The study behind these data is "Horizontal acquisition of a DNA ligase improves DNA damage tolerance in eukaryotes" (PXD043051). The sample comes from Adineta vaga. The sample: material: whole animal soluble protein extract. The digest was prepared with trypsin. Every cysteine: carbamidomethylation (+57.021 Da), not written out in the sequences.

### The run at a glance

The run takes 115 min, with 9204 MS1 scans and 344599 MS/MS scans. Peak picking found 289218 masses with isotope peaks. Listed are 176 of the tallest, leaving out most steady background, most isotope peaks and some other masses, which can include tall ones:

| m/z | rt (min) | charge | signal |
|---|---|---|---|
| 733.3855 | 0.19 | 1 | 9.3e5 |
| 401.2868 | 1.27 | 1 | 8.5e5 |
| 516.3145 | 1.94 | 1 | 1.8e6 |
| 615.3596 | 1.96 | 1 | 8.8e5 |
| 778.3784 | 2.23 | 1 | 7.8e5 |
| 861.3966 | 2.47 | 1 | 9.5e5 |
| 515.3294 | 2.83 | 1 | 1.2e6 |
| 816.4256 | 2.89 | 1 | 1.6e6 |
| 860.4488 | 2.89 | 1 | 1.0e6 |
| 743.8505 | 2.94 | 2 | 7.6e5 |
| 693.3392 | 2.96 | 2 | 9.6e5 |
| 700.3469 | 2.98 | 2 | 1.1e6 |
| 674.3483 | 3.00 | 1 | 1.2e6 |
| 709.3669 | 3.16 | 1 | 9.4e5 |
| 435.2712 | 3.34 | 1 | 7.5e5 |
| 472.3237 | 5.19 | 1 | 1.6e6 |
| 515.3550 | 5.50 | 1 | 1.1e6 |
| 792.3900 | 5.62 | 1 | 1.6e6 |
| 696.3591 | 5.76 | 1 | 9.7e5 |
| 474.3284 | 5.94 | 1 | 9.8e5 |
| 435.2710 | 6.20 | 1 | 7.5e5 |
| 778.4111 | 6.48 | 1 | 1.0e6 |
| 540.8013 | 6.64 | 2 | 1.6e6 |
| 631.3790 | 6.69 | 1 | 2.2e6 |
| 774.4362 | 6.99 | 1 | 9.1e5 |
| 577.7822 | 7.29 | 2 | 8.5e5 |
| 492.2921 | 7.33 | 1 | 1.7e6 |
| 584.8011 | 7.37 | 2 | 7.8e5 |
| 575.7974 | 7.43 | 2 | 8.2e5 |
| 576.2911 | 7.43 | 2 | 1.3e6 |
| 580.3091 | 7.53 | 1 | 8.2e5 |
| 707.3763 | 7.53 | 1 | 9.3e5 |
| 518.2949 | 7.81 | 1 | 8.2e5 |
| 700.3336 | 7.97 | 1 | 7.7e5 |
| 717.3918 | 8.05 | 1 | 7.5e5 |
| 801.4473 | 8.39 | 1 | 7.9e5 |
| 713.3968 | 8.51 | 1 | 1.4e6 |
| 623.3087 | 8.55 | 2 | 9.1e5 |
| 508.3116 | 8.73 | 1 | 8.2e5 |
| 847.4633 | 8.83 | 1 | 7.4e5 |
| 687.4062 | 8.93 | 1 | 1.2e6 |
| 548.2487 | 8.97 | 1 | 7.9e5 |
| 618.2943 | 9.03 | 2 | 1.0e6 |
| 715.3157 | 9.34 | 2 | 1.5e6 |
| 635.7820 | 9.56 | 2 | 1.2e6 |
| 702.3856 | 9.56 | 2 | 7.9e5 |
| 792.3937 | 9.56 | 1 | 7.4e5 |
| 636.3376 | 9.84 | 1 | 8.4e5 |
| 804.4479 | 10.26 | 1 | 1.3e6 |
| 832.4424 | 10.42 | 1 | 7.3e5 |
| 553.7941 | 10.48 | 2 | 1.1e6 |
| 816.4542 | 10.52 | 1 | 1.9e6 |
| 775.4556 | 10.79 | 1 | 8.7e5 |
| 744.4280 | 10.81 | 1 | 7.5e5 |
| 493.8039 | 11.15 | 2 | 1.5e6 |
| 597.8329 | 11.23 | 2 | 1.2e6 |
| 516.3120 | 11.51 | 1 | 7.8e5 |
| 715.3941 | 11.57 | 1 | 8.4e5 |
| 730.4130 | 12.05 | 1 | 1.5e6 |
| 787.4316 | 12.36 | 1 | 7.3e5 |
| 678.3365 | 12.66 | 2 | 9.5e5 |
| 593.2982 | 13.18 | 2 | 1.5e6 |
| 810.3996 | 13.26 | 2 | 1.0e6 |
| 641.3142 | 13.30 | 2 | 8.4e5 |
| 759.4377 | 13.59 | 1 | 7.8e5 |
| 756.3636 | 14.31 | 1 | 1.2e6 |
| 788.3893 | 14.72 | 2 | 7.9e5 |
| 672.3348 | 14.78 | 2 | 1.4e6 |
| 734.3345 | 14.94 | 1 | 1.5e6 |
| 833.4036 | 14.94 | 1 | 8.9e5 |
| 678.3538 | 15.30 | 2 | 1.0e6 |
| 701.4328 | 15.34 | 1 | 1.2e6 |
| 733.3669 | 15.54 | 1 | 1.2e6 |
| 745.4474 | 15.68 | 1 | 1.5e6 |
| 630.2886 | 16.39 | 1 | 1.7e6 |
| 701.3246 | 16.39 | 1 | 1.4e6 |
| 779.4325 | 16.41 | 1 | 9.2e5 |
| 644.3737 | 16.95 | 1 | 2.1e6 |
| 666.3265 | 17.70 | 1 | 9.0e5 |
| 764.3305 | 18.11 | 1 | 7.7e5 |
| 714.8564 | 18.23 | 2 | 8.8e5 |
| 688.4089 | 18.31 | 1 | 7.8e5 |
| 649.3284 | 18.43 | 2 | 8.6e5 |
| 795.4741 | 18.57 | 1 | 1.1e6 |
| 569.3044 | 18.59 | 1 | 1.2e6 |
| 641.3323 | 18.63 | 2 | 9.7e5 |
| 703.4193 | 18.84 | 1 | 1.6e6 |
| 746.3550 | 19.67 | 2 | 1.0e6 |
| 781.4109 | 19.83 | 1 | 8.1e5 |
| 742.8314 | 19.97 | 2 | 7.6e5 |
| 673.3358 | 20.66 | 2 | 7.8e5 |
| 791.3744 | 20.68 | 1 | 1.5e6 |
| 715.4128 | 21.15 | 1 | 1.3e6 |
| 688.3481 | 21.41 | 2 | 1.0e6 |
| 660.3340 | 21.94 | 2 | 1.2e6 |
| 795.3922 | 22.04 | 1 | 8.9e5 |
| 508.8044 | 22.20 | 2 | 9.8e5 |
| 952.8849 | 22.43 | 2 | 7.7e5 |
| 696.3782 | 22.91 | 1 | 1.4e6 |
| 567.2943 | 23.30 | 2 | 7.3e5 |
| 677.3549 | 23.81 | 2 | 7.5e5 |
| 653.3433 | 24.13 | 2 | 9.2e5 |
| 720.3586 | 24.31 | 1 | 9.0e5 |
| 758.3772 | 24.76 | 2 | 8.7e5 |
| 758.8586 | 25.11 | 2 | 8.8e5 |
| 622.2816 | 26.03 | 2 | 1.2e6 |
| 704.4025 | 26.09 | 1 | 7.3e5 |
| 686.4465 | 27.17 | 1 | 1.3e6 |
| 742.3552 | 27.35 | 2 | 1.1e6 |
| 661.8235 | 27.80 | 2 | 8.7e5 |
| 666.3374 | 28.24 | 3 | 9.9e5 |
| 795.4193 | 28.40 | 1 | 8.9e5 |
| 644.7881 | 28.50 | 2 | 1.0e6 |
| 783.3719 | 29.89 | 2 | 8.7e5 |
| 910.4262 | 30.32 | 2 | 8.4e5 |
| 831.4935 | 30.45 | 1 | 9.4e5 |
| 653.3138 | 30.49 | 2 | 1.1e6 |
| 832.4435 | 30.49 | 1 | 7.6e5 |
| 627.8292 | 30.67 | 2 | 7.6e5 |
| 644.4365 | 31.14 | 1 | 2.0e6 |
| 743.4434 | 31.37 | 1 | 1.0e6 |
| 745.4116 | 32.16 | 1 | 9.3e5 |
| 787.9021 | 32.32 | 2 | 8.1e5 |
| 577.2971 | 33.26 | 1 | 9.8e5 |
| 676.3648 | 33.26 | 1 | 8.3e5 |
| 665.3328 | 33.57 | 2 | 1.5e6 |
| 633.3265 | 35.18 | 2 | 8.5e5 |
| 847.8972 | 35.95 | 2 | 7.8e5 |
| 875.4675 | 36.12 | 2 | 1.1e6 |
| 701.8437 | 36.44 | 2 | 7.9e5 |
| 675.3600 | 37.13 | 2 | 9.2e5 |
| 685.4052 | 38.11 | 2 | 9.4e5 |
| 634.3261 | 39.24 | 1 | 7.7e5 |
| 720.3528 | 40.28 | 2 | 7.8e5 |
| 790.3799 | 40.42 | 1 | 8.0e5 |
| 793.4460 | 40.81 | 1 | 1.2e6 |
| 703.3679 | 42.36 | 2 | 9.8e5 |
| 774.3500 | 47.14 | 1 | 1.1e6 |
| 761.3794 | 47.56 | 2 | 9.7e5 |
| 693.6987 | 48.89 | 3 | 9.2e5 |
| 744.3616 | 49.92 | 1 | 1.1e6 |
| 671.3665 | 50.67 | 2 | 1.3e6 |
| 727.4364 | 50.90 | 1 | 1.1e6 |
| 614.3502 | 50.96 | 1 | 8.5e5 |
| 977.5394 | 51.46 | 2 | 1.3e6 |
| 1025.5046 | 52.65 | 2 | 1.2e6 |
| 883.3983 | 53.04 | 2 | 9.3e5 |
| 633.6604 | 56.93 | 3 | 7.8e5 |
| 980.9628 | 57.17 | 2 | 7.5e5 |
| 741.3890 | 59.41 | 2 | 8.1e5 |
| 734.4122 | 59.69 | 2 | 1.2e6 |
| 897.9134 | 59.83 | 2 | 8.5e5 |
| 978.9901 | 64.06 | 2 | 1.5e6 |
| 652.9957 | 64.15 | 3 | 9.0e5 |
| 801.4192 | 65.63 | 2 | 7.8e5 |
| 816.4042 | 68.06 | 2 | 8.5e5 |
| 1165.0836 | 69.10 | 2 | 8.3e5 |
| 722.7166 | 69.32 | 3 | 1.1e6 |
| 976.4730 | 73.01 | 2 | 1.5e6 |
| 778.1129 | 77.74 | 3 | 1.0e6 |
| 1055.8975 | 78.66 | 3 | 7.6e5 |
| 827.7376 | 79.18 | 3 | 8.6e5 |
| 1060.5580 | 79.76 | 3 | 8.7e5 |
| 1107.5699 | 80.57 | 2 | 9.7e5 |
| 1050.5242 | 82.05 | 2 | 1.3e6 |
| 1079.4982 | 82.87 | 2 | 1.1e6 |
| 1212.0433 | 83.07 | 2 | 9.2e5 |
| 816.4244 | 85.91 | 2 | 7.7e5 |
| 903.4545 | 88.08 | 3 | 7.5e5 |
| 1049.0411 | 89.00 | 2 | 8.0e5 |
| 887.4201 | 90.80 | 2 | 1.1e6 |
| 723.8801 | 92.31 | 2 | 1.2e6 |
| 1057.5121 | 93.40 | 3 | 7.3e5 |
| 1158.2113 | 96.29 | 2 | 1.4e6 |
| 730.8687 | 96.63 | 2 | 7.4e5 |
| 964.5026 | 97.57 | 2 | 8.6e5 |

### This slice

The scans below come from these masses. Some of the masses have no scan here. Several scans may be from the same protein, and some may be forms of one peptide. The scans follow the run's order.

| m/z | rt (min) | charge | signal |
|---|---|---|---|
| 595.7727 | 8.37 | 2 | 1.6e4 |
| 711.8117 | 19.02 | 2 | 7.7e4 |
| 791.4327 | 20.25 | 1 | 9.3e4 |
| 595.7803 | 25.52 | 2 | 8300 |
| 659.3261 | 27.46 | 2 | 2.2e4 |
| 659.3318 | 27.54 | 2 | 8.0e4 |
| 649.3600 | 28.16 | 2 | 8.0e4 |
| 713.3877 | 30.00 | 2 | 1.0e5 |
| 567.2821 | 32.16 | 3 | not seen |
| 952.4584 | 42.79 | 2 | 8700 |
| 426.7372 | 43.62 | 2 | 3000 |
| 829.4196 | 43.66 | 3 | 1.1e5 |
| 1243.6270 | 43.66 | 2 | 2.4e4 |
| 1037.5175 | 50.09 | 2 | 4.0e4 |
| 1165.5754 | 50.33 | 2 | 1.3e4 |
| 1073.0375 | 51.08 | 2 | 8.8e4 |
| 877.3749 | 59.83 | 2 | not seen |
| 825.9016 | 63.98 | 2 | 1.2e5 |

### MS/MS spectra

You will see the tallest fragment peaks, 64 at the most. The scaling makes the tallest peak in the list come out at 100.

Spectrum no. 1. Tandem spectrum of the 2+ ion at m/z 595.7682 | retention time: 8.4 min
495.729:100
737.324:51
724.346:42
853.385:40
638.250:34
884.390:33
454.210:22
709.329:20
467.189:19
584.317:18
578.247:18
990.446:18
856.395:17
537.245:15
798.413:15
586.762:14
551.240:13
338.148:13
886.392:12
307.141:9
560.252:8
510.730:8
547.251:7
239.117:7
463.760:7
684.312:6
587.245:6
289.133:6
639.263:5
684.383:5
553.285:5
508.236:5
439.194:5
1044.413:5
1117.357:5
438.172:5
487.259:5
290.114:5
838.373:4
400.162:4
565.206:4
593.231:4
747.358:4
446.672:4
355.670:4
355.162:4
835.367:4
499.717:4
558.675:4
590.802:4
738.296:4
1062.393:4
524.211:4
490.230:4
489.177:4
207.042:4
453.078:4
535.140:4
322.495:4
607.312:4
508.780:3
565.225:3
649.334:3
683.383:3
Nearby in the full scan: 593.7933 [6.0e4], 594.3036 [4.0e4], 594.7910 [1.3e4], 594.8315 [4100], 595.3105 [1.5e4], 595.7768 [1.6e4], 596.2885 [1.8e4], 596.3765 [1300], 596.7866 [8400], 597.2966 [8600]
Candidates, best first:
1) AEHEGNVFCK [very high]
Fragment annotation: 289.133 y2-H2O, 290.114 y2-NH3, 307.141 y2, 338.148 b3, 438.172 int. HEGN, 439.194 a4, 454.210 y3, 467.189 b4, 495.729 y8(2+), 524.211 b5, 551.240 y9-H2O(2+), 553.285 y4, 560.252 y9(2+), 586.762 precursor-H2O(2+), 587.245 precursor-NH3(2+), 638.250 b6, 709.329 a7, 724.346 y6, 737.324 b7, 835.367 y7-H2O, 853.385 y7, 856.395 a8, 884.390 b8, 990.446 y8, 1044.413 b9

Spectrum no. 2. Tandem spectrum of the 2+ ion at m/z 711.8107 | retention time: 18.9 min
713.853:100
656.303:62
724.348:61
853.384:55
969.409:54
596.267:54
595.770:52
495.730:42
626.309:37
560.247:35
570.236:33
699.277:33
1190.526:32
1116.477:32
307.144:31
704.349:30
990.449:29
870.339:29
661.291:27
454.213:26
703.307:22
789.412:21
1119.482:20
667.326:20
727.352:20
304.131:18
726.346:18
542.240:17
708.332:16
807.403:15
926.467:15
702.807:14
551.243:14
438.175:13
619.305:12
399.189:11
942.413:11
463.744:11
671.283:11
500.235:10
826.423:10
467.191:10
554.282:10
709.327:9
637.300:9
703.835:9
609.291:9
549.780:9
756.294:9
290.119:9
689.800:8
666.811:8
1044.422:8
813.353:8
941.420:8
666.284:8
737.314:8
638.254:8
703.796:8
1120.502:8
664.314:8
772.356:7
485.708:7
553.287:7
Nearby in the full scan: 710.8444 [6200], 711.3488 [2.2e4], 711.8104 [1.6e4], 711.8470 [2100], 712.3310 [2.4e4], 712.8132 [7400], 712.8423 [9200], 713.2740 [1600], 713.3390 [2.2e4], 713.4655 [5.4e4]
Compared with scan 1, the neutral mass is about 232.09 Da heavier. Shared peaks include scan 1's y2, y3, y4, y6, y7, y8, y8(2+) and y9(2+). Moved by the same mass: scan 1's b3 to 570.236 (b5 here), b4 to 699.277 (b6 here), b5 to 756.294 (b7 here), b6 to 870.339 (b8 here), b7 to 969.409 (b9 here).
Candidates, best first:
1) TMAEHEGNVFCK [very high]
Fragment annotation: 290.119 y2-NH3, 304.131 b3, 307.144 y2, 438.175 int. HEGN, 454.213 y3, 467.191 int. AEHE, 495.730 y8(2+), 542.240 a5, 551.243 y9-H2O(2+), 553.287 y4, 560.247 y9(2+), 570.236 b5, 595.770 y10(2+), 596.267 y10(2+) isotope, 661.291 y11(2+), 667.326 y5, 671.283 a6, 699.277 b6, 702.807 precursor-H2O(2+), 703.307 precursor-NH3(2+), 724.348 y6, 756.294 b7, 853.384 y7, 870.339 b8, 941.420 a9, 969.409 b9, 990.449 y8, 1116.477 b10, 1119.482 y9, 1190.526 y10

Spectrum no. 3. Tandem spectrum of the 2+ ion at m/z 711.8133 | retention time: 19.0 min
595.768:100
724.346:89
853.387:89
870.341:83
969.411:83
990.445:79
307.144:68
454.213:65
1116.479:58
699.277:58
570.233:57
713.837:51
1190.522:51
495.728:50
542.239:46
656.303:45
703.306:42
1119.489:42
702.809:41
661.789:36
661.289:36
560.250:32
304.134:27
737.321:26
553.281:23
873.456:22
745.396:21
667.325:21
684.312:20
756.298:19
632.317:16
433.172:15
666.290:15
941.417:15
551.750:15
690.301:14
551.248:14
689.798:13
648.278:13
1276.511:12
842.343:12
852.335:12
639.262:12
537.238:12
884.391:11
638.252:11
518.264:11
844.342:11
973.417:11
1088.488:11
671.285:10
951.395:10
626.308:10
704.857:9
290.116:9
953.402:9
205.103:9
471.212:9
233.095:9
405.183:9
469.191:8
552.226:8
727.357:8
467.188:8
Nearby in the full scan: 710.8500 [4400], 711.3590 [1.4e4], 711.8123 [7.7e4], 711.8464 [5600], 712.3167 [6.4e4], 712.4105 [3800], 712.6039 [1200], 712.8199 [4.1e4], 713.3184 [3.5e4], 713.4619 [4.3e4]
Same precursor as scan 2 and at about the same time. Shared peaks include that scan's y7, y8, y8(2+), y9, y9(2+), y10, y10(2+) and y11(2+).
Candidates, best first:
1) TMAEHEGNVFCK [very high]
Fragment annotation: 205.103 a2, 233.095 b2, 290.116 y2-NH3, 304.134 b3, 307.144 y2, 405.183 a4, 433.172 b4, 454.213 y3, 467.188 int. AEHE, 495.728 y8(2+), 542.239 a5, 551.248 y9-H2O(2+), 551.750 y9-H2O(2+) isotope, 552.226 b5-H2O, 553.281 y4, 560.250 y9(2+), 570.233 b5, 595.768 y10(2+), 661.289 y11(2+), 661.789 y11(2+) isotope, 667.325 y5, 671.285 a6, 699.277 b6, 702.809 precursor-H2O(2+), 703.306 precursor-NH3(2+), 724.346 y6, 756.298 b7, 842.343 a8, 852.335 b8-H2O, 853.387 y7, 870.341 b8, 941.417 a9, 951.395 b9-H2O, 969.411 b9, 973.417 y8-NH3, 990.445 y8, 1088.488 a10, 1116.479 b10, 1119.489 y9, 1190.522 y10, 1276.511 b11

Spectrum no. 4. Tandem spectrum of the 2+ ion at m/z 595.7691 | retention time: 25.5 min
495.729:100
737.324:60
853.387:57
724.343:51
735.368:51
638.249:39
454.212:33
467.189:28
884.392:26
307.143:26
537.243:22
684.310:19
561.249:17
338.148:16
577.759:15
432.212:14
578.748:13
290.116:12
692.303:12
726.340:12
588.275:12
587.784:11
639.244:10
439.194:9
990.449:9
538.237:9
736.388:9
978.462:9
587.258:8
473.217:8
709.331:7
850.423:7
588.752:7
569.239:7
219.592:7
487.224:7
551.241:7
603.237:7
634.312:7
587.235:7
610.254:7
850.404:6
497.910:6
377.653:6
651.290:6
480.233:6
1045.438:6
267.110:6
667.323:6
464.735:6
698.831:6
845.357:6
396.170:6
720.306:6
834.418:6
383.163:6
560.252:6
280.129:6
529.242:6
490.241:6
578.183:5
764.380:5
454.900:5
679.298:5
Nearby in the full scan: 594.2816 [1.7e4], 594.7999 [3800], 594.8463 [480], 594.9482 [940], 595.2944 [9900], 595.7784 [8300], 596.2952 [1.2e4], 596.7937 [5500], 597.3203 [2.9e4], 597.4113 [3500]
Same precursor as scan 1, but 17 min later. The peaks in common include that scan's b8, y2, y3, y6, y7, y8, y8(2+) and y9(2+).
Candidates, best first:
1) AEHEGNVFCK [very high]
Fragment annotation: 267.110 int. EH, 290.116 y2-NH3, 307.143 y2, 338.148 b3, 439.194 a4, 454.212 y3, 467.189 b4, 495.729 y8(2+), 551.241 y9-H2O(2+), 560.252 y9(2+), 587.258 precursor-NH3(2+), 610.254 a6, 638.249 b6, 667.323 y5, 709.331 a7, 720.306 b7-NH3, 724.343 y6, 737.324 b7, 853.387 y7, 884.392 b8, 990.449 y8

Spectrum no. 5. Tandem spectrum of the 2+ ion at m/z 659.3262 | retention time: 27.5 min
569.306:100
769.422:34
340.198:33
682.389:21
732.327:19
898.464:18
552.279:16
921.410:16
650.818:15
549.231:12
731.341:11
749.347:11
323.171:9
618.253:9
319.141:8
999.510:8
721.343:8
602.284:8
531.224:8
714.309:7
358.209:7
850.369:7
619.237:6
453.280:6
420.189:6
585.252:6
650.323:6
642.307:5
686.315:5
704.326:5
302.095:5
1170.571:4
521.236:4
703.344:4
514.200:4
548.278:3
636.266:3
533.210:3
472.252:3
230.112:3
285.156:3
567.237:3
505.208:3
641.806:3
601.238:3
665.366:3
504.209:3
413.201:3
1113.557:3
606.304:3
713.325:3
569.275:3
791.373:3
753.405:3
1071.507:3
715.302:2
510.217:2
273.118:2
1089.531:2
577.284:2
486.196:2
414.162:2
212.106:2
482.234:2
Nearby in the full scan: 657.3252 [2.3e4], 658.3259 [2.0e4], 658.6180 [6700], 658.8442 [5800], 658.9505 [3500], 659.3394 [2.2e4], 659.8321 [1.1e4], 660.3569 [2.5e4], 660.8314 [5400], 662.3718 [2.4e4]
Candidates, best first:
1) FGNTESLPNKPN [very high]
Fragment annotation: 230.112 y2, 273.118 int. GNT, 319.141 b3, 340.198 y3-H2O, 358.209 y3, 420.189 b4, 453.280 int. LPNK, 472.252 y4, 521.236 a5, 531.224 b5-H2O, 548.278 y10-H2O(2+), 549.231 b5, 552.279 y5-NH3, 569.306 y5, 577.284 y11-NH3(2+), 618.253 b6-H2O, 619.237 b6-NH3, 636.266 b6, 650.323 precursor-H2O(2+), 650.818 precursor-NH3(2+), 665.366 y6-NH3, 682.389 y6, 731.341 b7-H2O, 732.327 b7-NH3, 749.347 b7, 769.422 y7, 898.464 y8, 999.510 y9, 1071.507 b10-NH3, 1113.557 y10, 1170.571 y11

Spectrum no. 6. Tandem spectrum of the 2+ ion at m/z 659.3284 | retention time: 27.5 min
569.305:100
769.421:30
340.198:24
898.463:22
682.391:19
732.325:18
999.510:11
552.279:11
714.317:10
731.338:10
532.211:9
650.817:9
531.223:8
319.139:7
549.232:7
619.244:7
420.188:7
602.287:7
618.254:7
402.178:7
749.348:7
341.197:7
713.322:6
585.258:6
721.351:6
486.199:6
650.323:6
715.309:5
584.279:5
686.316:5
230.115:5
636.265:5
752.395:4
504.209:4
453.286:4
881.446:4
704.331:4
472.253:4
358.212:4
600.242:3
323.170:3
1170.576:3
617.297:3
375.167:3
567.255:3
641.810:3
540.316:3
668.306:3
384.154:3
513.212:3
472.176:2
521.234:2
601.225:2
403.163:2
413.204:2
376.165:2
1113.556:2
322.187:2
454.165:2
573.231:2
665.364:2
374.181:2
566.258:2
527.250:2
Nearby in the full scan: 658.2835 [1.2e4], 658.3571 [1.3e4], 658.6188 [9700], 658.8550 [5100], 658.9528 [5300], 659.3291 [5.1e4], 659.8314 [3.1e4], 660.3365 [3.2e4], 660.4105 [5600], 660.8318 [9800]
Same precursor as scan 5 and at about the same time. Shared peaks include scan 5's y4, y5, y6, y7, y8, y9, y10 and y11.
Candidates, best first:
1) FGNTESLPNKPN [very high]
Fragment annotation: 230.115 y2, 319.139 b3, 340.198 y3-H2O, 358.212 y3, 402.178 b4-H2O, 403.163 b4-NH3, 420.188 b4, 453.286 int. LPNK, 472.253 y4, 521.234 a5, 531.223 b5-H2O, 532.211 b5-NH3, 549.232 b5, 552.279 y5-NH3, 569.305 y5, 618.254 b6-H2O, 619.244 b6-NH3, 636.265 b6, 650.323 precursor-H2O(2+), 650.817 precursor-NH3(2+), 665.364 y6-NH3, 682.391 y6, 721.351 a7, 731.338 b7-H2O, 732.325 b7-NH3, 749.348 b7, 752.395 y7-NH3, 769.421 y7, 881.446 y8-NH3, 898.463 y8, 999.510 y9, 1113.556 y10, 1170.576 y11

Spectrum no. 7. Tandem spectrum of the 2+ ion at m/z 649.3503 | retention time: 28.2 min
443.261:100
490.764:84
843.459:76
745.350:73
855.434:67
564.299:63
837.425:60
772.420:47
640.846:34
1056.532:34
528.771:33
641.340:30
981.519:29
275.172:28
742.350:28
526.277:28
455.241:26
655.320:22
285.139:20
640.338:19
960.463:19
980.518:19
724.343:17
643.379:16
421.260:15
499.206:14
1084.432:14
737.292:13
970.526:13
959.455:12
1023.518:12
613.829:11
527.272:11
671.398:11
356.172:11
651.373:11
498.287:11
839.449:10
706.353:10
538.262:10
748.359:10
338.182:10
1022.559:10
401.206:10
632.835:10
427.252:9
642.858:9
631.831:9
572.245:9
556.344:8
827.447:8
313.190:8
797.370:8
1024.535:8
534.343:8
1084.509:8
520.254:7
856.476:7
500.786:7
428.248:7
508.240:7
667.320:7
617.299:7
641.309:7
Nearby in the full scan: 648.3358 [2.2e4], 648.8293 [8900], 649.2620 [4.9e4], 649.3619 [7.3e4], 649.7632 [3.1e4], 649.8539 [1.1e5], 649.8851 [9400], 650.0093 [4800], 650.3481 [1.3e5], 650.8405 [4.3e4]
Candidates, best first:
1) AVFHAESIPAAGK [very high]
Fragment annotation: 275.172 y3, 313.190 y7-H2O(2+), 356.172 int. FHA, 401.206 int. AESI, 443.261 y5, 455.241 b4, 490.764 y10(2+), 498.287 a5, 526.277 b5, 556.344 y6, 564.299 y11(2+), 613.829 y12(2+), 640.338 precursor-H2O(2+), 643.379 y7, 655.320 b6, 724.343 b7-H2O, 742.350 b7, 772.420 y8, 827.447 a8, 837.425 b8-H2O, 843.459 y9, 855.434 b8, 980.518 y10, 1023.518 b10

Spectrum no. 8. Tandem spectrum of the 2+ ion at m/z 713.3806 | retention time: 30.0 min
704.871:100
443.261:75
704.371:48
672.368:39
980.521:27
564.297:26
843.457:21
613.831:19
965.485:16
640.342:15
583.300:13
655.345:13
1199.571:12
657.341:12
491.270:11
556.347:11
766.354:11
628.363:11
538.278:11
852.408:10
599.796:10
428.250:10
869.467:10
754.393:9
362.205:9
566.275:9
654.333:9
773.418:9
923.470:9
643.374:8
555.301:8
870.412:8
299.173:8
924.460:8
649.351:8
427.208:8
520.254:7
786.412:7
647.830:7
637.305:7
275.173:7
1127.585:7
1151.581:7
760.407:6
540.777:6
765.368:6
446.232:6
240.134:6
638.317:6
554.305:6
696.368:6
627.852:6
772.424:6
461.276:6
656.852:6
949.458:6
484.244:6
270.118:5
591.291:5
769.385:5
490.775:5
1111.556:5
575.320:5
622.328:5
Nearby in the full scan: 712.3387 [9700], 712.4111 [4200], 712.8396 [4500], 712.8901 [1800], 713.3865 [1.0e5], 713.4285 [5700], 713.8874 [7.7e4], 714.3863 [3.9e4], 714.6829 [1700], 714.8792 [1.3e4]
Against scan 7, this peptide measures about 128.06 Da heavier. Recurring here: scan 7's y5, y6, y7, y8, y9, y10, y11(2+) and y12(2+). Moved by the same mass: that scan's b4 to 583.300 (b5 here), b5 to 654.333 (b6 here), b7 to 870.412 (b8 here), b10 to 1151.581 (b11 here).
Candidates, best first:
1) QAVFHAESIPAAGK [very high]
Fragment annotation: 240.134 int. PAA, 275.173 y3, 299.173 b3, 443.261 y5, 540.777 b10(2+), 555.301 a5, 556.347 y6, 564.297 y11(2+), 566.275 b5-NH3, 583.300 b5, 613.831 y12(2+), 637.305 b6-NH3, 640.342 y13-H2O(2+), 643.374 y7, 649.351 y13(2+), 654.333 b6, 704.371 precursor-H2O(2+), 704.871 precursor-NH3(2+), 765.368 b7-H2O, 766.354 b7-NH3, 772.424 y8, 843.457 y9, 852.408 b8-H2O, 870.412 b8, 965.485 b9-H2O, 980.521 y10, 1127.585 y11, 1151.581 b11

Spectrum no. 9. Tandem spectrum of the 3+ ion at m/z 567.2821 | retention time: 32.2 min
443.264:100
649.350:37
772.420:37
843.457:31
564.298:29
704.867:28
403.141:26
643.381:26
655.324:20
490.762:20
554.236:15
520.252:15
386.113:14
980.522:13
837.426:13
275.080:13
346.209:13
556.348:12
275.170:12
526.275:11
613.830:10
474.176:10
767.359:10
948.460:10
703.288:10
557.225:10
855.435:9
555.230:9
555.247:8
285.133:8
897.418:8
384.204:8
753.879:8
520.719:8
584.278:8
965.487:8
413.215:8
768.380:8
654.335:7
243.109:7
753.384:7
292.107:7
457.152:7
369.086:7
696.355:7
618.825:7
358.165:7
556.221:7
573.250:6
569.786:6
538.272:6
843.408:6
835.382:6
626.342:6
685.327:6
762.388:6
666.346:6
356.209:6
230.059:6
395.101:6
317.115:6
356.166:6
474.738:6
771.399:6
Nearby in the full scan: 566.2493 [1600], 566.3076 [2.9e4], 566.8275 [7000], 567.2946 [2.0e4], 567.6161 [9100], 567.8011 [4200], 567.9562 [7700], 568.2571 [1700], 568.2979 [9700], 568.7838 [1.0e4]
Against scan 8, this peptide measures about 274.08 Da heavier. The peaks in common include scan 8's y6, y7, y8, y9, y10, y11(2+), y12(2+) and y13(2+). Shifted by that mass: scan 8's b3 to 573.250 (b5 here).
Candidates, best first:
1) CNQAVFHAESIPAAGK [very high]
Fragment annotation: 243.109 int. NQ, 275.080 b2, 275.170 y3, 285.133 int. FH, 346.209 y4, 384.204 int. VFH, 386.113 b3-NH3, 403.141 b3, 413.215 int. NQAV, 443.264 y5, 457.152 b4-NH3, 474.176 b4, 490.762 y10(2+), 520.719 b9-NH3(2+), 555.230 b5-H2O, 556.221 b5-NH3, 556.348 y6, 564.298 y11(2+), 573.250 b5, 613.830 y12(2+), 626.342 y7-NH3, 643.381 y7, 649.350 y13(2+), 703.288 b6-NH3, 704.867 y14-NH3(2+), 772.420 y8, 843.457 y9, 980.522 y10

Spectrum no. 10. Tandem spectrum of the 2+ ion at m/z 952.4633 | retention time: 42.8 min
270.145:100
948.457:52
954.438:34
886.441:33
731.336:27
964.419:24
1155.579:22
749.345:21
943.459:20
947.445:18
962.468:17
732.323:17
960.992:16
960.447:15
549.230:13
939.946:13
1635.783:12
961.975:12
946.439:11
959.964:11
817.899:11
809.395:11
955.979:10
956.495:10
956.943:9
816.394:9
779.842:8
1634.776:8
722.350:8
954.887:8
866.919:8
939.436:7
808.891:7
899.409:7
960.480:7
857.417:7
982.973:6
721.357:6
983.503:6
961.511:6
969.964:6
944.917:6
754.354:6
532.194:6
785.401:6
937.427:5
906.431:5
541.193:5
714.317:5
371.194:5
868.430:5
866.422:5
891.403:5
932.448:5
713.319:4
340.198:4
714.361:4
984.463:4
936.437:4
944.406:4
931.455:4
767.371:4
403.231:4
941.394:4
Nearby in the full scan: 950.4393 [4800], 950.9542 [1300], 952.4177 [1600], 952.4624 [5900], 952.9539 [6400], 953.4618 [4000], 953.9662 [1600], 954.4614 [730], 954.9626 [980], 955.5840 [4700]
Relative to scan 6, this peptide measures about 586.27 Da heavier. The peaks in common include that scan's b5 and b7. Shifted by that mass: that scan's y2 to 816.394 (y8 here), y5 to 1155.579 (y11 here).
Candidates, best first:
1) FGNTESLPNKPNYATPPG [high]
Fragment annotation: 270.145 y3, 340.198 int. PNK, 371.194 y4, 549.230 b5, 714.361 int. PNKPNY, 721.357 a7, 731.336 b7-H2O, 732.323 b7-NH3, 749.345 b7, 767.371 b14(2+), 808.891 b15-H2O(2+), 809.395 b15-NH3(2+), 816.394 y8, 817.899 b15(2+), 857.417 b16-H2O(2+), 866.422 b16(2+), 866.919 b16(2+) isotope, 906.431 b17-NH3(2+), 932.448 a9, 943.459 precursor-H2O(2+), 960.447 b9, 1155.579 y11, 1634.776 b15, 1635.783 b15 isotope

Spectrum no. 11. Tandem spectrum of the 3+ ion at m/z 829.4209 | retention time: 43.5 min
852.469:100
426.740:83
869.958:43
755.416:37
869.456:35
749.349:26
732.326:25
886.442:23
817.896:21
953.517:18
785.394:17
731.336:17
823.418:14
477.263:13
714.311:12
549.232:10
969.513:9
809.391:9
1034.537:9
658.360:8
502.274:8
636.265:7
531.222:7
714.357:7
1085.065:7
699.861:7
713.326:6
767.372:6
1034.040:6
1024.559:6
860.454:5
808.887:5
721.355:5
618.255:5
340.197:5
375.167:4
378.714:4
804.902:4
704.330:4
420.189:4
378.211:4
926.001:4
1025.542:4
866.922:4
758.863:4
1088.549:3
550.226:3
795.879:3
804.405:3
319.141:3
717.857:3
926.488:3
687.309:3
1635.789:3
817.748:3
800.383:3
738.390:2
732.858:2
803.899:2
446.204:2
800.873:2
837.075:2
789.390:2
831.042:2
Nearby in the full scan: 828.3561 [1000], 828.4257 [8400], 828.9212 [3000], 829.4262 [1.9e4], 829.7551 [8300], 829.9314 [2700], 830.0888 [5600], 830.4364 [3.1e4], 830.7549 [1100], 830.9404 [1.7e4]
Against scan 10, the neutral mass is about 582.33 Da heavier. Shared peaks include scan 10's b5, b7, b14(2+) and b15(2+). Shifted by that mass: scan 10's y3 to 852.469 (y9 here), y4 to 953.517 (y10 here).
Candidates, best first:
1) FGNTESLPNKPNYATPPGVAAANR [very high]
Fragment annotation: 319.141 b3, 340.197 int. PNK, 375.167 int. PNY, 378.211 y8(2+), 420.189 b4, 426.740 y9(2+), 446.204 int. PNYA, 477.263 y10(2+), 502.274 y5, 531.222 b5-H2O, 549.232 b5, 618.255 b6-H2O, 636.265 b6, 658.360 y7, 699.861 y14(2+), 714.357 int. PNKPNY, 721.355 a7, 731.336 b7-H2O, 732.326 b7-NH3, 738.390 y8-NH3, 749.349 b7, 755.416 y8, 758.863 b14-NH3(2+), 767.372 b14(2+), 808.887 b15-H2O(2+), 809.391 b15-NH3(2+), 817.896 b15(2+), 823.418 precursor-H2O(3+), 852.469 y9, 860.454 y17-H2O(2+), 869.456 y17(2+), 869.958 y17(2+) isotope, 926.001 y18(2+), 953.517 y10, 969.513 y19(2+), 1024.559 y11, 1034.040 y20(2+), 1034.537 y20(2+) isotope, 1088.549 b10

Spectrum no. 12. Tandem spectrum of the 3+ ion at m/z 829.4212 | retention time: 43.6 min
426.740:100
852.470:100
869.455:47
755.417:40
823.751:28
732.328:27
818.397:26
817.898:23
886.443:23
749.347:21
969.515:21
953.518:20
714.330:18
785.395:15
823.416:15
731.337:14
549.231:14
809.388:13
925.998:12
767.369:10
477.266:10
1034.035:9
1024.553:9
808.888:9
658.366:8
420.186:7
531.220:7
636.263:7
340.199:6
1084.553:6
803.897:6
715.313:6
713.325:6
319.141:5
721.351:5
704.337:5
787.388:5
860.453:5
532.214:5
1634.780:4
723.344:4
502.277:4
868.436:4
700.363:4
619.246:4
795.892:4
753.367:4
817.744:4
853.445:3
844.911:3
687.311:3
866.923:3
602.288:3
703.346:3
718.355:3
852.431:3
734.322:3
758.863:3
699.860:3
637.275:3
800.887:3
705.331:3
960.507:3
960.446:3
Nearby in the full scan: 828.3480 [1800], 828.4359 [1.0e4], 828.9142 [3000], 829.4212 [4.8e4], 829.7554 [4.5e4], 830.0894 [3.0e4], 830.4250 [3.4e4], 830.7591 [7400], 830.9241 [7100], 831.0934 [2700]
The same precursor as scan 11 and at about the same time. Shared peaks include scan 11's y10, y10(2+), y11, y14(2+), y17(2+), y18(2+), y19(2+) and y20(2+).
Candidates, best first:
1) FGNTESLPNKPNYATPPGVAAANR [very high]
Fragment annotation: 319.141 b3, 340.199 int. PNK, 420.186 b4, 426.740 y9(2+), 477.266 y10(2+), 502.277 y5, 531.220 b5-H2O, 549.231 b5, 636.263 b6, 658.366 y7, 699.860 y14(2+), 700.363 y14(2+) isotope, 721.351 a7, 723.344 b13-NH3(2+), 731.337 b7-H2O, 732.328 b7-NH3, 749.347 b7, 755.417 y8, 758.863 b14-NH3(2+), 767.369 b14(2+), 808.888 b15-H2O(2+), 809.388 b15-NH3(2+), 817.898 b15(2+), 818.397 b15(2+) isotope, 823.416 precursor-H2O(3+), 823.751 precursor-NH3(3+), 852.470 y9, 860.453 y17-H2O(2+), 869.455 y17(2+), 925.998 y18(2+), 953.518 y10, 960.446 b9, 960.507 y19-H2O(2+), 969.515 y19(2+), 1024.553 y11, 1034.035 y20(2+), 1084.553 y21(2+), 1634.780 b15

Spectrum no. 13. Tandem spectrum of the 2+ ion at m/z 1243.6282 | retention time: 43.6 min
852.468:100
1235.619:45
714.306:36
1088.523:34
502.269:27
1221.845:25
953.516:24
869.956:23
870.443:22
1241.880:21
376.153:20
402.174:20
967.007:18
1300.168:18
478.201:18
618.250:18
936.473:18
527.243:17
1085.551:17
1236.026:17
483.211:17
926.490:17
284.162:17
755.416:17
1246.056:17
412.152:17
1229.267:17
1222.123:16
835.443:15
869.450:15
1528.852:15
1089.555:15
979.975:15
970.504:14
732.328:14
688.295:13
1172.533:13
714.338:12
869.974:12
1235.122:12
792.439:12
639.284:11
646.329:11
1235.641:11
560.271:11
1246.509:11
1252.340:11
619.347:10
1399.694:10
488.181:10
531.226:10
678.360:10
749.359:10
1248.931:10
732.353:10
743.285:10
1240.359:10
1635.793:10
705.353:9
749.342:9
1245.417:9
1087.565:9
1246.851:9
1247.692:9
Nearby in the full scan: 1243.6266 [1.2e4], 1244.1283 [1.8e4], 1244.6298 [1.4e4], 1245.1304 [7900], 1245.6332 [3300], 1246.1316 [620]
Same neutral mass as scan 12, in a different charge state and at about the same time. The peaks in common include scan 12's b7, y5, y8, y9, y10 and y17(2+).
Candidates, best first:
1) FGNTESLPNKPNYATPPGVAAANR [high]
Fragment annotation: 402.174 b4-H2O, 502.269 y5, 531.226 b5-H2O, 618.250 b6-H2O, 732.328 b7-NH3, 749.342 b7, 755.416 y8, 835.443 y9-NH3, 852.468 y9, 869.450 y17(2+), 869.956 y17(2+) isotope, 936.473 y10-NH3, 953.516 y10, 1088.523 b10, 1235.122 precursor-NH3(2+)

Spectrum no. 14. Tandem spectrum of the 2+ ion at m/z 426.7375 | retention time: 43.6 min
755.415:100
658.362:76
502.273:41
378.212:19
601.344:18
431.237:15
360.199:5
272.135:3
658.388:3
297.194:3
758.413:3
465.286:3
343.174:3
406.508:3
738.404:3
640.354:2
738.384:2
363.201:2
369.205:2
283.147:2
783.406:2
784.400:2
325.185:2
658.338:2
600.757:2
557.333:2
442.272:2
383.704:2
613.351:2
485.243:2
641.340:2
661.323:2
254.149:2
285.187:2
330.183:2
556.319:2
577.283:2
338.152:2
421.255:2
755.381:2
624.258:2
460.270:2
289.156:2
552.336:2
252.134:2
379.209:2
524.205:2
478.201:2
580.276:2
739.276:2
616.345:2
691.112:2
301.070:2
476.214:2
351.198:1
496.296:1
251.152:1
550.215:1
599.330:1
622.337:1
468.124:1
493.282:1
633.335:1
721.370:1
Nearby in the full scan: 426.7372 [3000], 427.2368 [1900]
Relative to scan 11, the neutral mass is about 1633.78 Da lighter. The peaks in common include that scan's y5, y7, y8 and y8(2+).
Candidates, best first:
1) PPGVAAANR [very high]
Fragment annotation: 252.134 b3, 254.149 int. PGV, 272.135 y2-NH3, 325.185 int. PGVA, 343.174 y3-NH3, 351.198 b4, 360.199 y3, 378.212 y8(2+), 431.237 y4, 465.286 a6, 485.243 y5-NH3, 493.282 b6, 502.273 y5, 601.344 y6, 641.340 y7-NH3, 658.362 y7, 661.323 b8-NH3, 738.384 y8-NH3, 755.415 y8

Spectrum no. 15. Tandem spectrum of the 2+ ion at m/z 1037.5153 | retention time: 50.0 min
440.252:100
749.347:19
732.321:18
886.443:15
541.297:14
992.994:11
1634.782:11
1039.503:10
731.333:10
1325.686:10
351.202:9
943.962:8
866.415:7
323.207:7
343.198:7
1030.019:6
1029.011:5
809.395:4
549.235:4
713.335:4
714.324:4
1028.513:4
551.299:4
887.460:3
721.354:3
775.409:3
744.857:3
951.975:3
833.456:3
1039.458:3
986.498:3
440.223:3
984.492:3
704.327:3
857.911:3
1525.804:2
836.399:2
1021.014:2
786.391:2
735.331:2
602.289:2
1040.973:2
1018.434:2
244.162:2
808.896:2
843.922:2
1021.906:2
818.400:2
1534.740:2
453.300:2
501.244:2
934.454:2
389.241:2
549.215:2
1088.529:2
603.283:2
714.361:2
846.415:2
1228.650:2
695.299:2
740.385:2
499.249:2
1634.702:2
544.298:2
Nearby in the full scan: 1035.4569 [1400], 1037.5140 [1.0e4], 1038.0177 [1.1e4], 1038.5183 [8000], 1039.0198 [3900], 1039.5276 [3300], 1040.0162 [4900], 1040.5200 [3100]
Against scan 10, the neutral mass is about 170.10 Da heavier. Recurring here: scan 10's b5, b7, b15 and b16(2+). Shifted by that mass: that scan's y3 to 440.252 (y5 here), y4 to 541.297 (y6 here), y8 to 986.498 (y10 here), y11 to 1325.686 (y13 here).
Candidates, best first:
1) FGNTESLPNKPNYATPPGVA [high]
Fragment annotation: 343.198 y4, 351.202 int. PPGV, 440.252 y5, 541.297 y6, 549.235 b5, 714.361 int. PNKPNY, 721.354 a7, 731.333 b7-H2O, 732.321 b7-NH3, 749.347 b7, 775.409 y8, 808.896 b15-H2O(2+), 809.395 b15-NH3(2+), 857.911 b16-NH3(2+), 866.415 b16(2+), 934.454 b18-H2O(2+), 984.492 b19-NH3(2+), 986.498 y10, 992.994 b19(2+), 1028.513 precursor-H2O(2+), 1029.011 precursor-NH3(2+), 1088.529 b10, 1228.650 y12, 1325.686 y13, 1525.804 y15, 1634.782 b15

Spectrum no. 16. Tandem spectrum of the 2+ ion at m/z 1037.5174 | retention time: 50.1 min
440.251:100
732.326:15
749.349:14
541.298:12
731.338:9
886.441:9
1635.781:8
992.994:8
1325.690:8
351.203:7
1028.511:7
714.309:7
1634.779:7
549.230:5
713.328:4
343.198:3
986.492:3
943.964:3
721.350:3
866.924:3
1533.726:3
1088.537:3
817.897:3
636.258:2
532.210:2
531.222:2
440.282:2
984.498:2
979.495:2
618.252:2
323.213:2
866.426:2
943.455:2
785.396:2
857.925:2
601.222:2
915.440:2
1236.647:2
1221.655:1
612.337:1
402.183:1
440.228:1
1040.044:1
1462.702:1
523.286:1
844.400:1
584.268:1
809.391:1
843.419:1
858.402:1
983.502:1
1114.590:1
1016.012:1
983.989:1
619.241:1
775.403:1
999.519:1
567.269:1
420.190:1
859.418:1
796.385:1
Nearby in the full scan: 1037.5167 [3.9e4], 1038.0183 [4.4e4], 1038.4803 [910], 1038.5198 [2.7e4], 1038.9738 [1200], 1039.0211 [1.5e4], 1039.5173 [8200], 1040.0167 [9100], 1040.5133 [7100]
Same precursor as scan 15 and at about the same time. The peaks in common include that scan's b16(2+), b19(2+), y4, y5, y6, y8, y10 and y13.
Candidates, best first:
1) FGNTESLPNKPNYATPPGVA [very high]
Fragment annotation: 343.198 y4, 351.203 int. PPGV, 402.183 b4-H2O, 420.190 b4, 440.251 y5, 523.286 y6-H2O, 531.222 b5-H2O, 532.210 b5-NH3, 541.298 y6, 549.230 b5, 612.337 y7, 618.252 b6-H2O, 619.241 b6-NH3, 636.258 b6, 721.350 a7, 731.338 b7-H2O, 732.326 b7-NH3, 749.349 b7, 775.403 y8, 809.391 b15-NH3(2+), 817.897 b15(2+), 866.426 b16(2+), 866.924 b16(2+) isotope, 943.455 b18(2+), 943.964 b18(2+) isotope, 983.989 b19-H2O(2+), 984.498 b19-H2O(2+) isotope, 986.492 y10, 992.994 b19(2+), 1028.511 precursor-H2O(2+), 1088.537 b10, 1114.590 y11, 1325.690 y13, 1462.702 b13, 1533.726 b14, 1634.779 b15, 1635.781 b15 isotope

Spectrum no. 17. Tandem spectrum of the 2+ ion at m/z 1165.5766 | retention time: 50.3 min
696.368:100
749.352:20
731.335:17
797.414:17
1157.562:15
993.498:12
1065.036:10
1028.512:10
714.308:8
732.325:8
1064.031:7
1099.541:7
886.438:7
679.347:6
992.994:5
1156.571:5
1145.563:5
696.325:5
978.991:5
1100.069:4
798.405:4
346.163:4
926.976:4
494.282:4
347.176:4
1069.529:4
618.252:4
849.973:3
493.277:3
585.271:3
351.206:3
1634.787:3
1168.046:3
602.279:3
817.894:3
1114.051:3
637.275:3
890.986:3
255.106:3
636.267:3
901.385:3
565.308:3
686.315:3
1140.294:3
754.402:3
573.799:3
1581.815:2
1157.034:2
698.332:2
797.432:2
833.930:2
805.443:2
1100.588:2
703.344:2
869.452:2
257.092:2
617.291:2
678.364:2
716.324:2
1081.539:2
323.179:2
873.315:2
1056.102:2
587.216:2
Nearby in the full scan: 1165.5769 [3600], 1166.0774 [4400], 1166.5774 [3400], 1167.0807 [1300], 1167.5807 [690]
Compared with scan 11, the neutral mass is about 156.10 Da lighter. The peaks in common include scan 11's b6, b7 and b15(2+). Shifted by that mass: scan 11's y9 to 696.368 (y8 here), y10 to 797.414 (y9 here).
Candidates, best first:
1) FGNTESLPNKPNYATPPGVAAAN [high]
Fragment annotation: 351.206 int. PPGV, 493.277 int. PPGVAA, 618.252 b6-H2O, 636.267 b6, 679.347 y8-NH3, 696.368 y8, 731.335 b7-H2O, 732.325 b7-NH3, 749.352 b7, 797.414 y9, 817.894 b15(2+), 992.994 b19(2+), 993.498 b19(2+) isotope, 1028.512 b20(2+), 1064.031 b21(2+), 1099.541 b22(2+), 1145.563 y12, 1156.571 precursor-H2O(2+), 1581.815 y16, 1634.787 b15

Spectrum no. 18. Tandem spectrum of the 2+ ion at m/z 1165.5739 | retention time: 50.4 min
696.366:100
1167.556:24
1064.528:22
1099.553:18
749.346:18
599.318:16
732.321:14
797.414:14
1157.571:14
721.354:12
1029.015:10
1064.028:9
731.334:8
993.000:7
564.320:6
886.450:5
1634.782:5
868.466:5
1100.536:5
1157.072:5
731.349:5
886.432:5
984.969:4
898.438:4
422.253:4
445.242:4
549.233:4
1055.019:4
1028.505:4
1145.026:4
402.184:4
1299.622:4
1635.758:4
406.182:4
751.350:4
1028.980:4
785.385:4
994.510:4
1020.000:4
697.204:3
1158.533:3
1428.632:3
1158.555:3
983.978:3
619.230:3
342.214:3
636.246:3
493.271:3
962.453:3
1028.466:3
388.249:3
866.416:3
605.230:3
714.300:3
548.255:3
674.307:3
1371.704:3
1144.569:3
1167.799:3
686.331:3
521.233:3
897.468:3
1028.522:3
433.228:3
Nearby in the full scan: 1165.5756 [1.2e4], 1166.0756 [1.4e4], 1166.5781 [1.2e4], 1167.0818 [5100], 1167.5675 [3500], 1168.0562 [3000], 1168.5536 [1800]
Same precursor as scan 17 and at about the same time. The peaks in common include scan 17's b7, b15, b19(2+), b20(2+), b21(2+), b22(2+), y8 and y9.
Candidates, best first:
1) FGNTESLPNKPNYATPPGVAAAN [very high]
Fragment annotation: 402.184 b4-H2O, 445.242 y5, 521.233 a5, 549.233 b5, 599.318 y7, 619.230 b6-NH3, 696.366 y8, 721.354 a7, 731.334 b7-H2O, 732.321 b7-NH3, 749.346 b7, 797.414 y9, 866.416 b16(2+), 868.466 y10, 983.978 b19-H2O(2+), 993.000 b19(2+), 1020.000 b20-NH3(2+), 1028.505 b20(2+), 1055.019 b21-H2O(2+), 1064.028 b21(2+), 1064.528 b21(2+) isotope, 1099.553 b22(2+), 1157.072 precursor-NH3(2+), 1299.622 b12, 1634.782 b15

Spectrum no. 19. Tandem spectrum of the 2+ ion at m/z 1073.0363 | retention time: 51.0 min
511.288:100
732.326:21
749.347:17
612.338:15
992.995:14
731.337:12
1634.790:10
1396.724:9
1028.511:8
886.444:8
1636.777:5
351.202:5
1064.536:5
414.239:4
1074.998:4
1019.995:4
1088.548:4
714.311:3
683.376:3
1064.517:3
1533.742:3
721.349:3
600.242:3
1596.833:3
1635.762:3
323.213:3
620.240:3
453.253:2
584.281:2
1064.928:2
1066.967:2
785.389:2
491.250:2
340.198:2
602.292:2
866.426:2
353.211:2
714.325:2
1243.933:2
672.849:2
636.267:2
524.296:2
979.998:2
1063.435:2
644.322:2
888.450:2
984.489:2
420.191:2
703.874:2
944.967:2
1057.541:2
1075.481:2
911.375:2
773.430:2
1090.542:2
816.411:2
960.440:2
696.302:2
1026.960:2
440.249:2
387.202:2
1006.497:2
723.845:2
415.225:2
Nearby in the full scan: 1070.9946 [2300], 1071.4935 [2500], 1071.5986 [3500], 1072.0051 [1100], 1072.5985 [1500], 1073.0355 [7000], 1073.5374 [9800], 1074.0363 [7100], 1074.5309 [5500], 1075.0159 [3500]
Against scan 16, this peptide measures about 71.04 Da heavier. Shared peaks include that scan's b4, b6, b7, b10, b14, b15, b16(2+) and b19(2+). Shifted by that mass: that scan's y4 to 414.239 (y5 here), y5 to 511.288 (y6 here), y6 to 612.338 (y7 here), y7 to 683.376 (y8 here), y10 to 1057.541 (y11 here).
Candidates, best first:
1) FGNTESLPNKPNYATPPGVAA [very high]
Fragment annotation: 340.198 int. PNK, 351.202 int. PPGV, 414.239 y5, 420.191 b4, 511.288 y6, 612.338 y7, 636.267 b6, 683.376 y8, 731.337 b7-H2O, 732.326 b7-NH3, 749.347 b7, 866.426 b16(2+), 960.440 b9, 984.489 b19-NH3(2+), 992.995 b19(2+), 1019.995 b20-NH3(2+), 1028.511 b20(2+), 1057.541 y11, 1064.517 precursor-NH3(2+), 1088.548 b10, 1396.724 y14, 1533.742 b14, 1596.833 y16, 1634.790 b15

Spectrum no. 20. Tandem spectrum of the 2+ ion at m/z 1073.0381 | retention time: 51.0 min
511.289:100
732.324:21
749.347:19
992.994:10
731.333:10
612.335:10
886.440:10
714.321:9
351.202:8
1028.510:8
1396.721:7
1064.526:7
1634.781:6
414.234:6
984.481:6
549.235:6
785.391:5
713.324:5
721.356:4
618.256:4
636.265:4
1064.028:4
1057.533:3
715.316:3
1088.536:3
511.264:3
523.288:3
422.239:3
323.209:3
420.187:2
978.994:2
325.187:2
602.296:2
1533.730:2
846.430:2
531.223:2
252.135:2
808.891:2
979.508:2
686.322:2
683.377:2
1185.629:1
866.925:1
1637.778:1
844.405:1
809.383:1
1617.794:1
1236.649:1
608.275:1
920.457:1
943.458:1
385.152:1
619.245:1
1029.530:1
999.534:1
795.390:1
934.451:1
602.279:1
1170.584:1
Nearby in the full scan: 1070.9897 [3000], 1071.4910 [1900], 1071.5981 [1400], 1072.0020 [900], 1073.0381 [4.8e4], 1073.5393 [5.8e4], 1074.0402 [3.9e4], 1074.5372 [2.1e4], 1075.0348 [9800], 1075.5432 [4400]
Same precursor as scan 19 and at about the same time. The peaks in common include that scan's b19(2+), b20(2+), y5, y6, y7, y8, y11 and y14.
Candidates, best first:
1) FGNTESLPNKPNYATPPGVAA [very high]
Fragment annotation: 252.135 int. PPG, 325.187 int. LPN, 351.202 int. PPGV, 414.234 y5, 420.187 b4, 422.239 int. PPGVA, 511.289 y6, 531.223 b5-H2O, 549.235 b5, 612.335 y7, 618.256 b6-H2O, 636.265 b6, 683.377 y8, 721.356 a7, 731.333 b7-H2O, 732.324 b7-NH3, 749.347 b7, 808.891 b15-H2O(2+), 809.383 b15-NH3(2+), 846.430 y9, 934.451 b18-H2O(2+), 943.458 b18(2+), 984.481 b19-NH3(2+), 992.994 b19(2+), 1028.510 b20(2+), 1057.533 y11, 1064.028 precursor-H2O(2+), 1064.526 precursor-NH3(2+), 1088.536 b10, 1185.629 y12, 1396.721 y14, 1533.730 b14, 1634.781 b15

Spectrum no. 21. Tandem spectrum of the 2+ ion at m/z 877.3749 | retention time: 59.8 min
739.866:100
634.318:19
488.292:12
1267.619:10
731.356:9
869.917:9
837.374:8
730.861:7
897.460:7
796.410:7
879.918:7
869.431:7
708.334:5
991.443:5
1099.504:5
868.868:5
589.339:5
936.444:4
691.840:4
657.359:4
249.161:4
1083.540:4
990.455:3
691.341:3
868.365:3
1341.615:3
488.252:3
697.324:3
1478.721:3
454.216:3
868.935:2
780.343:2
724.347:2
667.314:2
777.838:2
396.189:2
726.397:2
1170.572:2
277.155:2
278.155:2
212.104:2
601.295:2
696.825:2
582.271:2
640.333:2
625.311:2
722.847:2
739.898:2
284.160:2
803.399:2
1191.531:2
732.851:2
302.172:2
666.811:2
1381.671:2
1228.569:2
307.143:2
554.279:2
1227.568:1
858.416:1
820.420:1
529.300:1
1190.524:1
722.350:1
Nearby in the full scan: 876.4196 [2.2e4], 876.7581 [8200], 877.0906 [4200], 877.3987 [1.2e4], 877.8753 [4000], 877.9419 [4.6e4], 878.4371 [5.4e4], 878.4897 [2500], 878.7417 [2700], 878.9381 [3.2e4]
Compared with scan 3, the neutral mass is about 331.12 Da heavier. Recurring here: that scan's y2, y3, y5, y6, y8 and y10.
Candidates, best first:
1) EAMTMAEHEGNVFCK [low]
Fragment annotation: 307.143 y2, 454.216 y3, 667.314 y5, 724.347 y6, 868.365 precursor-H2O(2+), 868.868 precursor-NH3(2+), 990.455 y8, 1190.524 y10, 1191.531 y10 isotope

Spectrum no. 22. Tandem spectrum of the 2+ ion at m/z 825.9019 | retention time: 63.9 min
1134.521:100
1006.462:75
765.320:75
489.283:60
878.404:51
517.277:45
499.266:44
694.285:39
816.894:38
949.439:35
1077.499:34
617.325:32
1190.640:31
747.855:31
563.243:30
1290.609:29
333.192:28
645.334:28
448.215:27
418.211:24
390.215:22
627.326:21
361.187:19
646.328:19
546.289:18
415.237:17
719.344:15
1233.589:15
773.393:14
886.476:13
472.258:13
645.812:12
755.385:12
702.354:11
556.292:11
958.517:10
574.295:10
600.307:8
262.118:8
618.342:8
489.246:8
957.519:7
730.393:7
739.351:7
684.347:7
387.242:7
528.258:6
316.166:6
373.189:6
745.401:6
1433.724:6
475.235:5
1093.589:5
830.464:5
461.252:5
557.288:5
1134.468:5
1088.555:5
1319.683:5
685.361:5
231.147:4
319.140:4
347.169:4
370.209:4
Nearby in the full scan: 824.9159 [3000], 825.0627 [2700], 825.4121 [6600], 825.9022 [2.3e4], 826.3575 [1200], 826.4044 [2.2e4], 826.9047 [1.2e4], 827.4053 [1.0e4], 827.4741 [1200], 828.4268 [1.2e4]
Candidates, best first:
1) GVGFGVGAGALAMDTGDR [very high]
Fragment annotation: 262.118 int. GFG, 316.166 int. LAM, 333.192 a4, 347.169 y3, 361.187 b4, 390.215 a5, 418.211 b5, 448.215 y4, 489.283 a6, 499.266 b6-H2O, 517.277 b6, 556.292 b7-H2O, 563.243 y5, 574.295 b7, 627.326 b8-H2O, 645.334 b8, 645.812 y14(2+), 684.347 b9-H2O, 694.285 y6, 702.354 b9, 719.344 y15(2+), 745.401 a10, 747.855 y16(2+), 755.385 b10-H2O, 765.320 y7, 773.393 b10, 816.894 precursor-H2O(2+), 878.404 y8, 886.476 b11, 949.439 y9, 957.519 b12, 1006.462 y10, 1077.499 y11, 1088.555 b13, 1134.521 y12, 1233.589 y13, 1290.609 y14

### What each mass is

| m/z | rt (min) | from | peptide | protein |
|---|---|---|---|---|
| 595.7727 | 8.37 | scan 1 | AEHEGNVFCK | LIM zinc-binding domain-containing protein (A0A814S8J8) |
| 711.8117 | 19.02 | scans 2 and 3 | TMAEHEGNVFCK | LIM zinc-binding domain-containing protein (A0A814S8J8) |
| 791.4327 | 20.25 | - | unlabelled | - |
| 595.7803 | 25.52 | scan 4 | AEHEGNVFCK | LIM zinc-binding domain-containing protein (A0A814S8J8) |
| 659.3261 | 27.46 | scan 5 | FGNTESLPNKPN | LIM zinc-binding domain-containing protein (A0A814S8J8) |
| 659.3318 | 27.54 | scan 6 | FGNTESLPNKPN | LIM zinc-binding domain-containing protein (A0A814S8J8) |
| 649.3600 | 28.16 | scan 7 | AVFHAESIPAAGK | LIM zinc-binding domain-containing protein (A0A814S8J8) |
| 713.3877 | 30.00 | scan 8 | QAVFHAESIPAAGK | LIM zinc-binding domain-containing protein (A0A814S8J8) |
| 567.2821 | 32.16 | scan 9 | CNQAVFHAESIPAAGK | LIM zinc-binding domain-containing protein (A0A814S8J8) |
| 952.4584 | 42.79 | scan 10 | FGNTESLPNKPNYATPPG | LIM zinc-binding domain-containing protein (A0A814S8J8) |
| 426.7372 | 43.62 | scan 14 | PPGVAAANR | LIM zinc-binding domain-containing protein (A0A814S8J8) |
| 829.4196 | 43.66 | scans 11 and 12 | FGNTESLPNKPNYATPPGVAAANR | LIM zinc-binding domain-containing protein (A0A814S8J8) |
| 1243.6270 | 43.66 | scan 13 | FGNTESLPNKPNYATPPGVAAANR | LIM zinc-binding domain-containing protein (A0A814S8J8) |
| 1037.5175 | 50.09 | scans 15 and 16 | FGNTESLPNKPNYATPPGVA | LIM zinc-binding domain-containing protein (A0A814S8J8) |
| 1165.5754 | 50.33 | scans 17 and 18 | FGNTESLPNKPNYATPPGVAAAN | LIM zinc-binding domain-containing protein (A0A814S8J8) |
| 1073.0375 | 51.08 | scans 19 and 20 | FGNTESLPNKPNYATPPGVAA | LIM zinc-binding domain-containing protein (A0A814S8J8) |
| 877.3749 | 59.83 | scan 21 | EAMTMAEHEGNVFCK (uncertain) | LIM zinc-binding domain-containing protein (A0A814S8J8), if the peptide is right |
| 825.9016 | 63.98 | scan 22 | GVGFGVGAGALAMDTGDR | LIM zinc-binding domain-containing protein (A0A814S8J8) |

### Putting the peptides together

- Scans 1, 2, 3, 4, 5, 6, 7, 8, 9, 10, 11, 12, 13, 14, 15, 16, 17, 18, 19, 20 and 22: 13 peptides of LIM zinc-binding domain-containing protein (IZO911_LOCUS25376, A0A814S8J8, Adineta steineri). These scans cover residues 14-29, 49-60 and 71-112 of its 118 residues. Scan 21 may belong here too.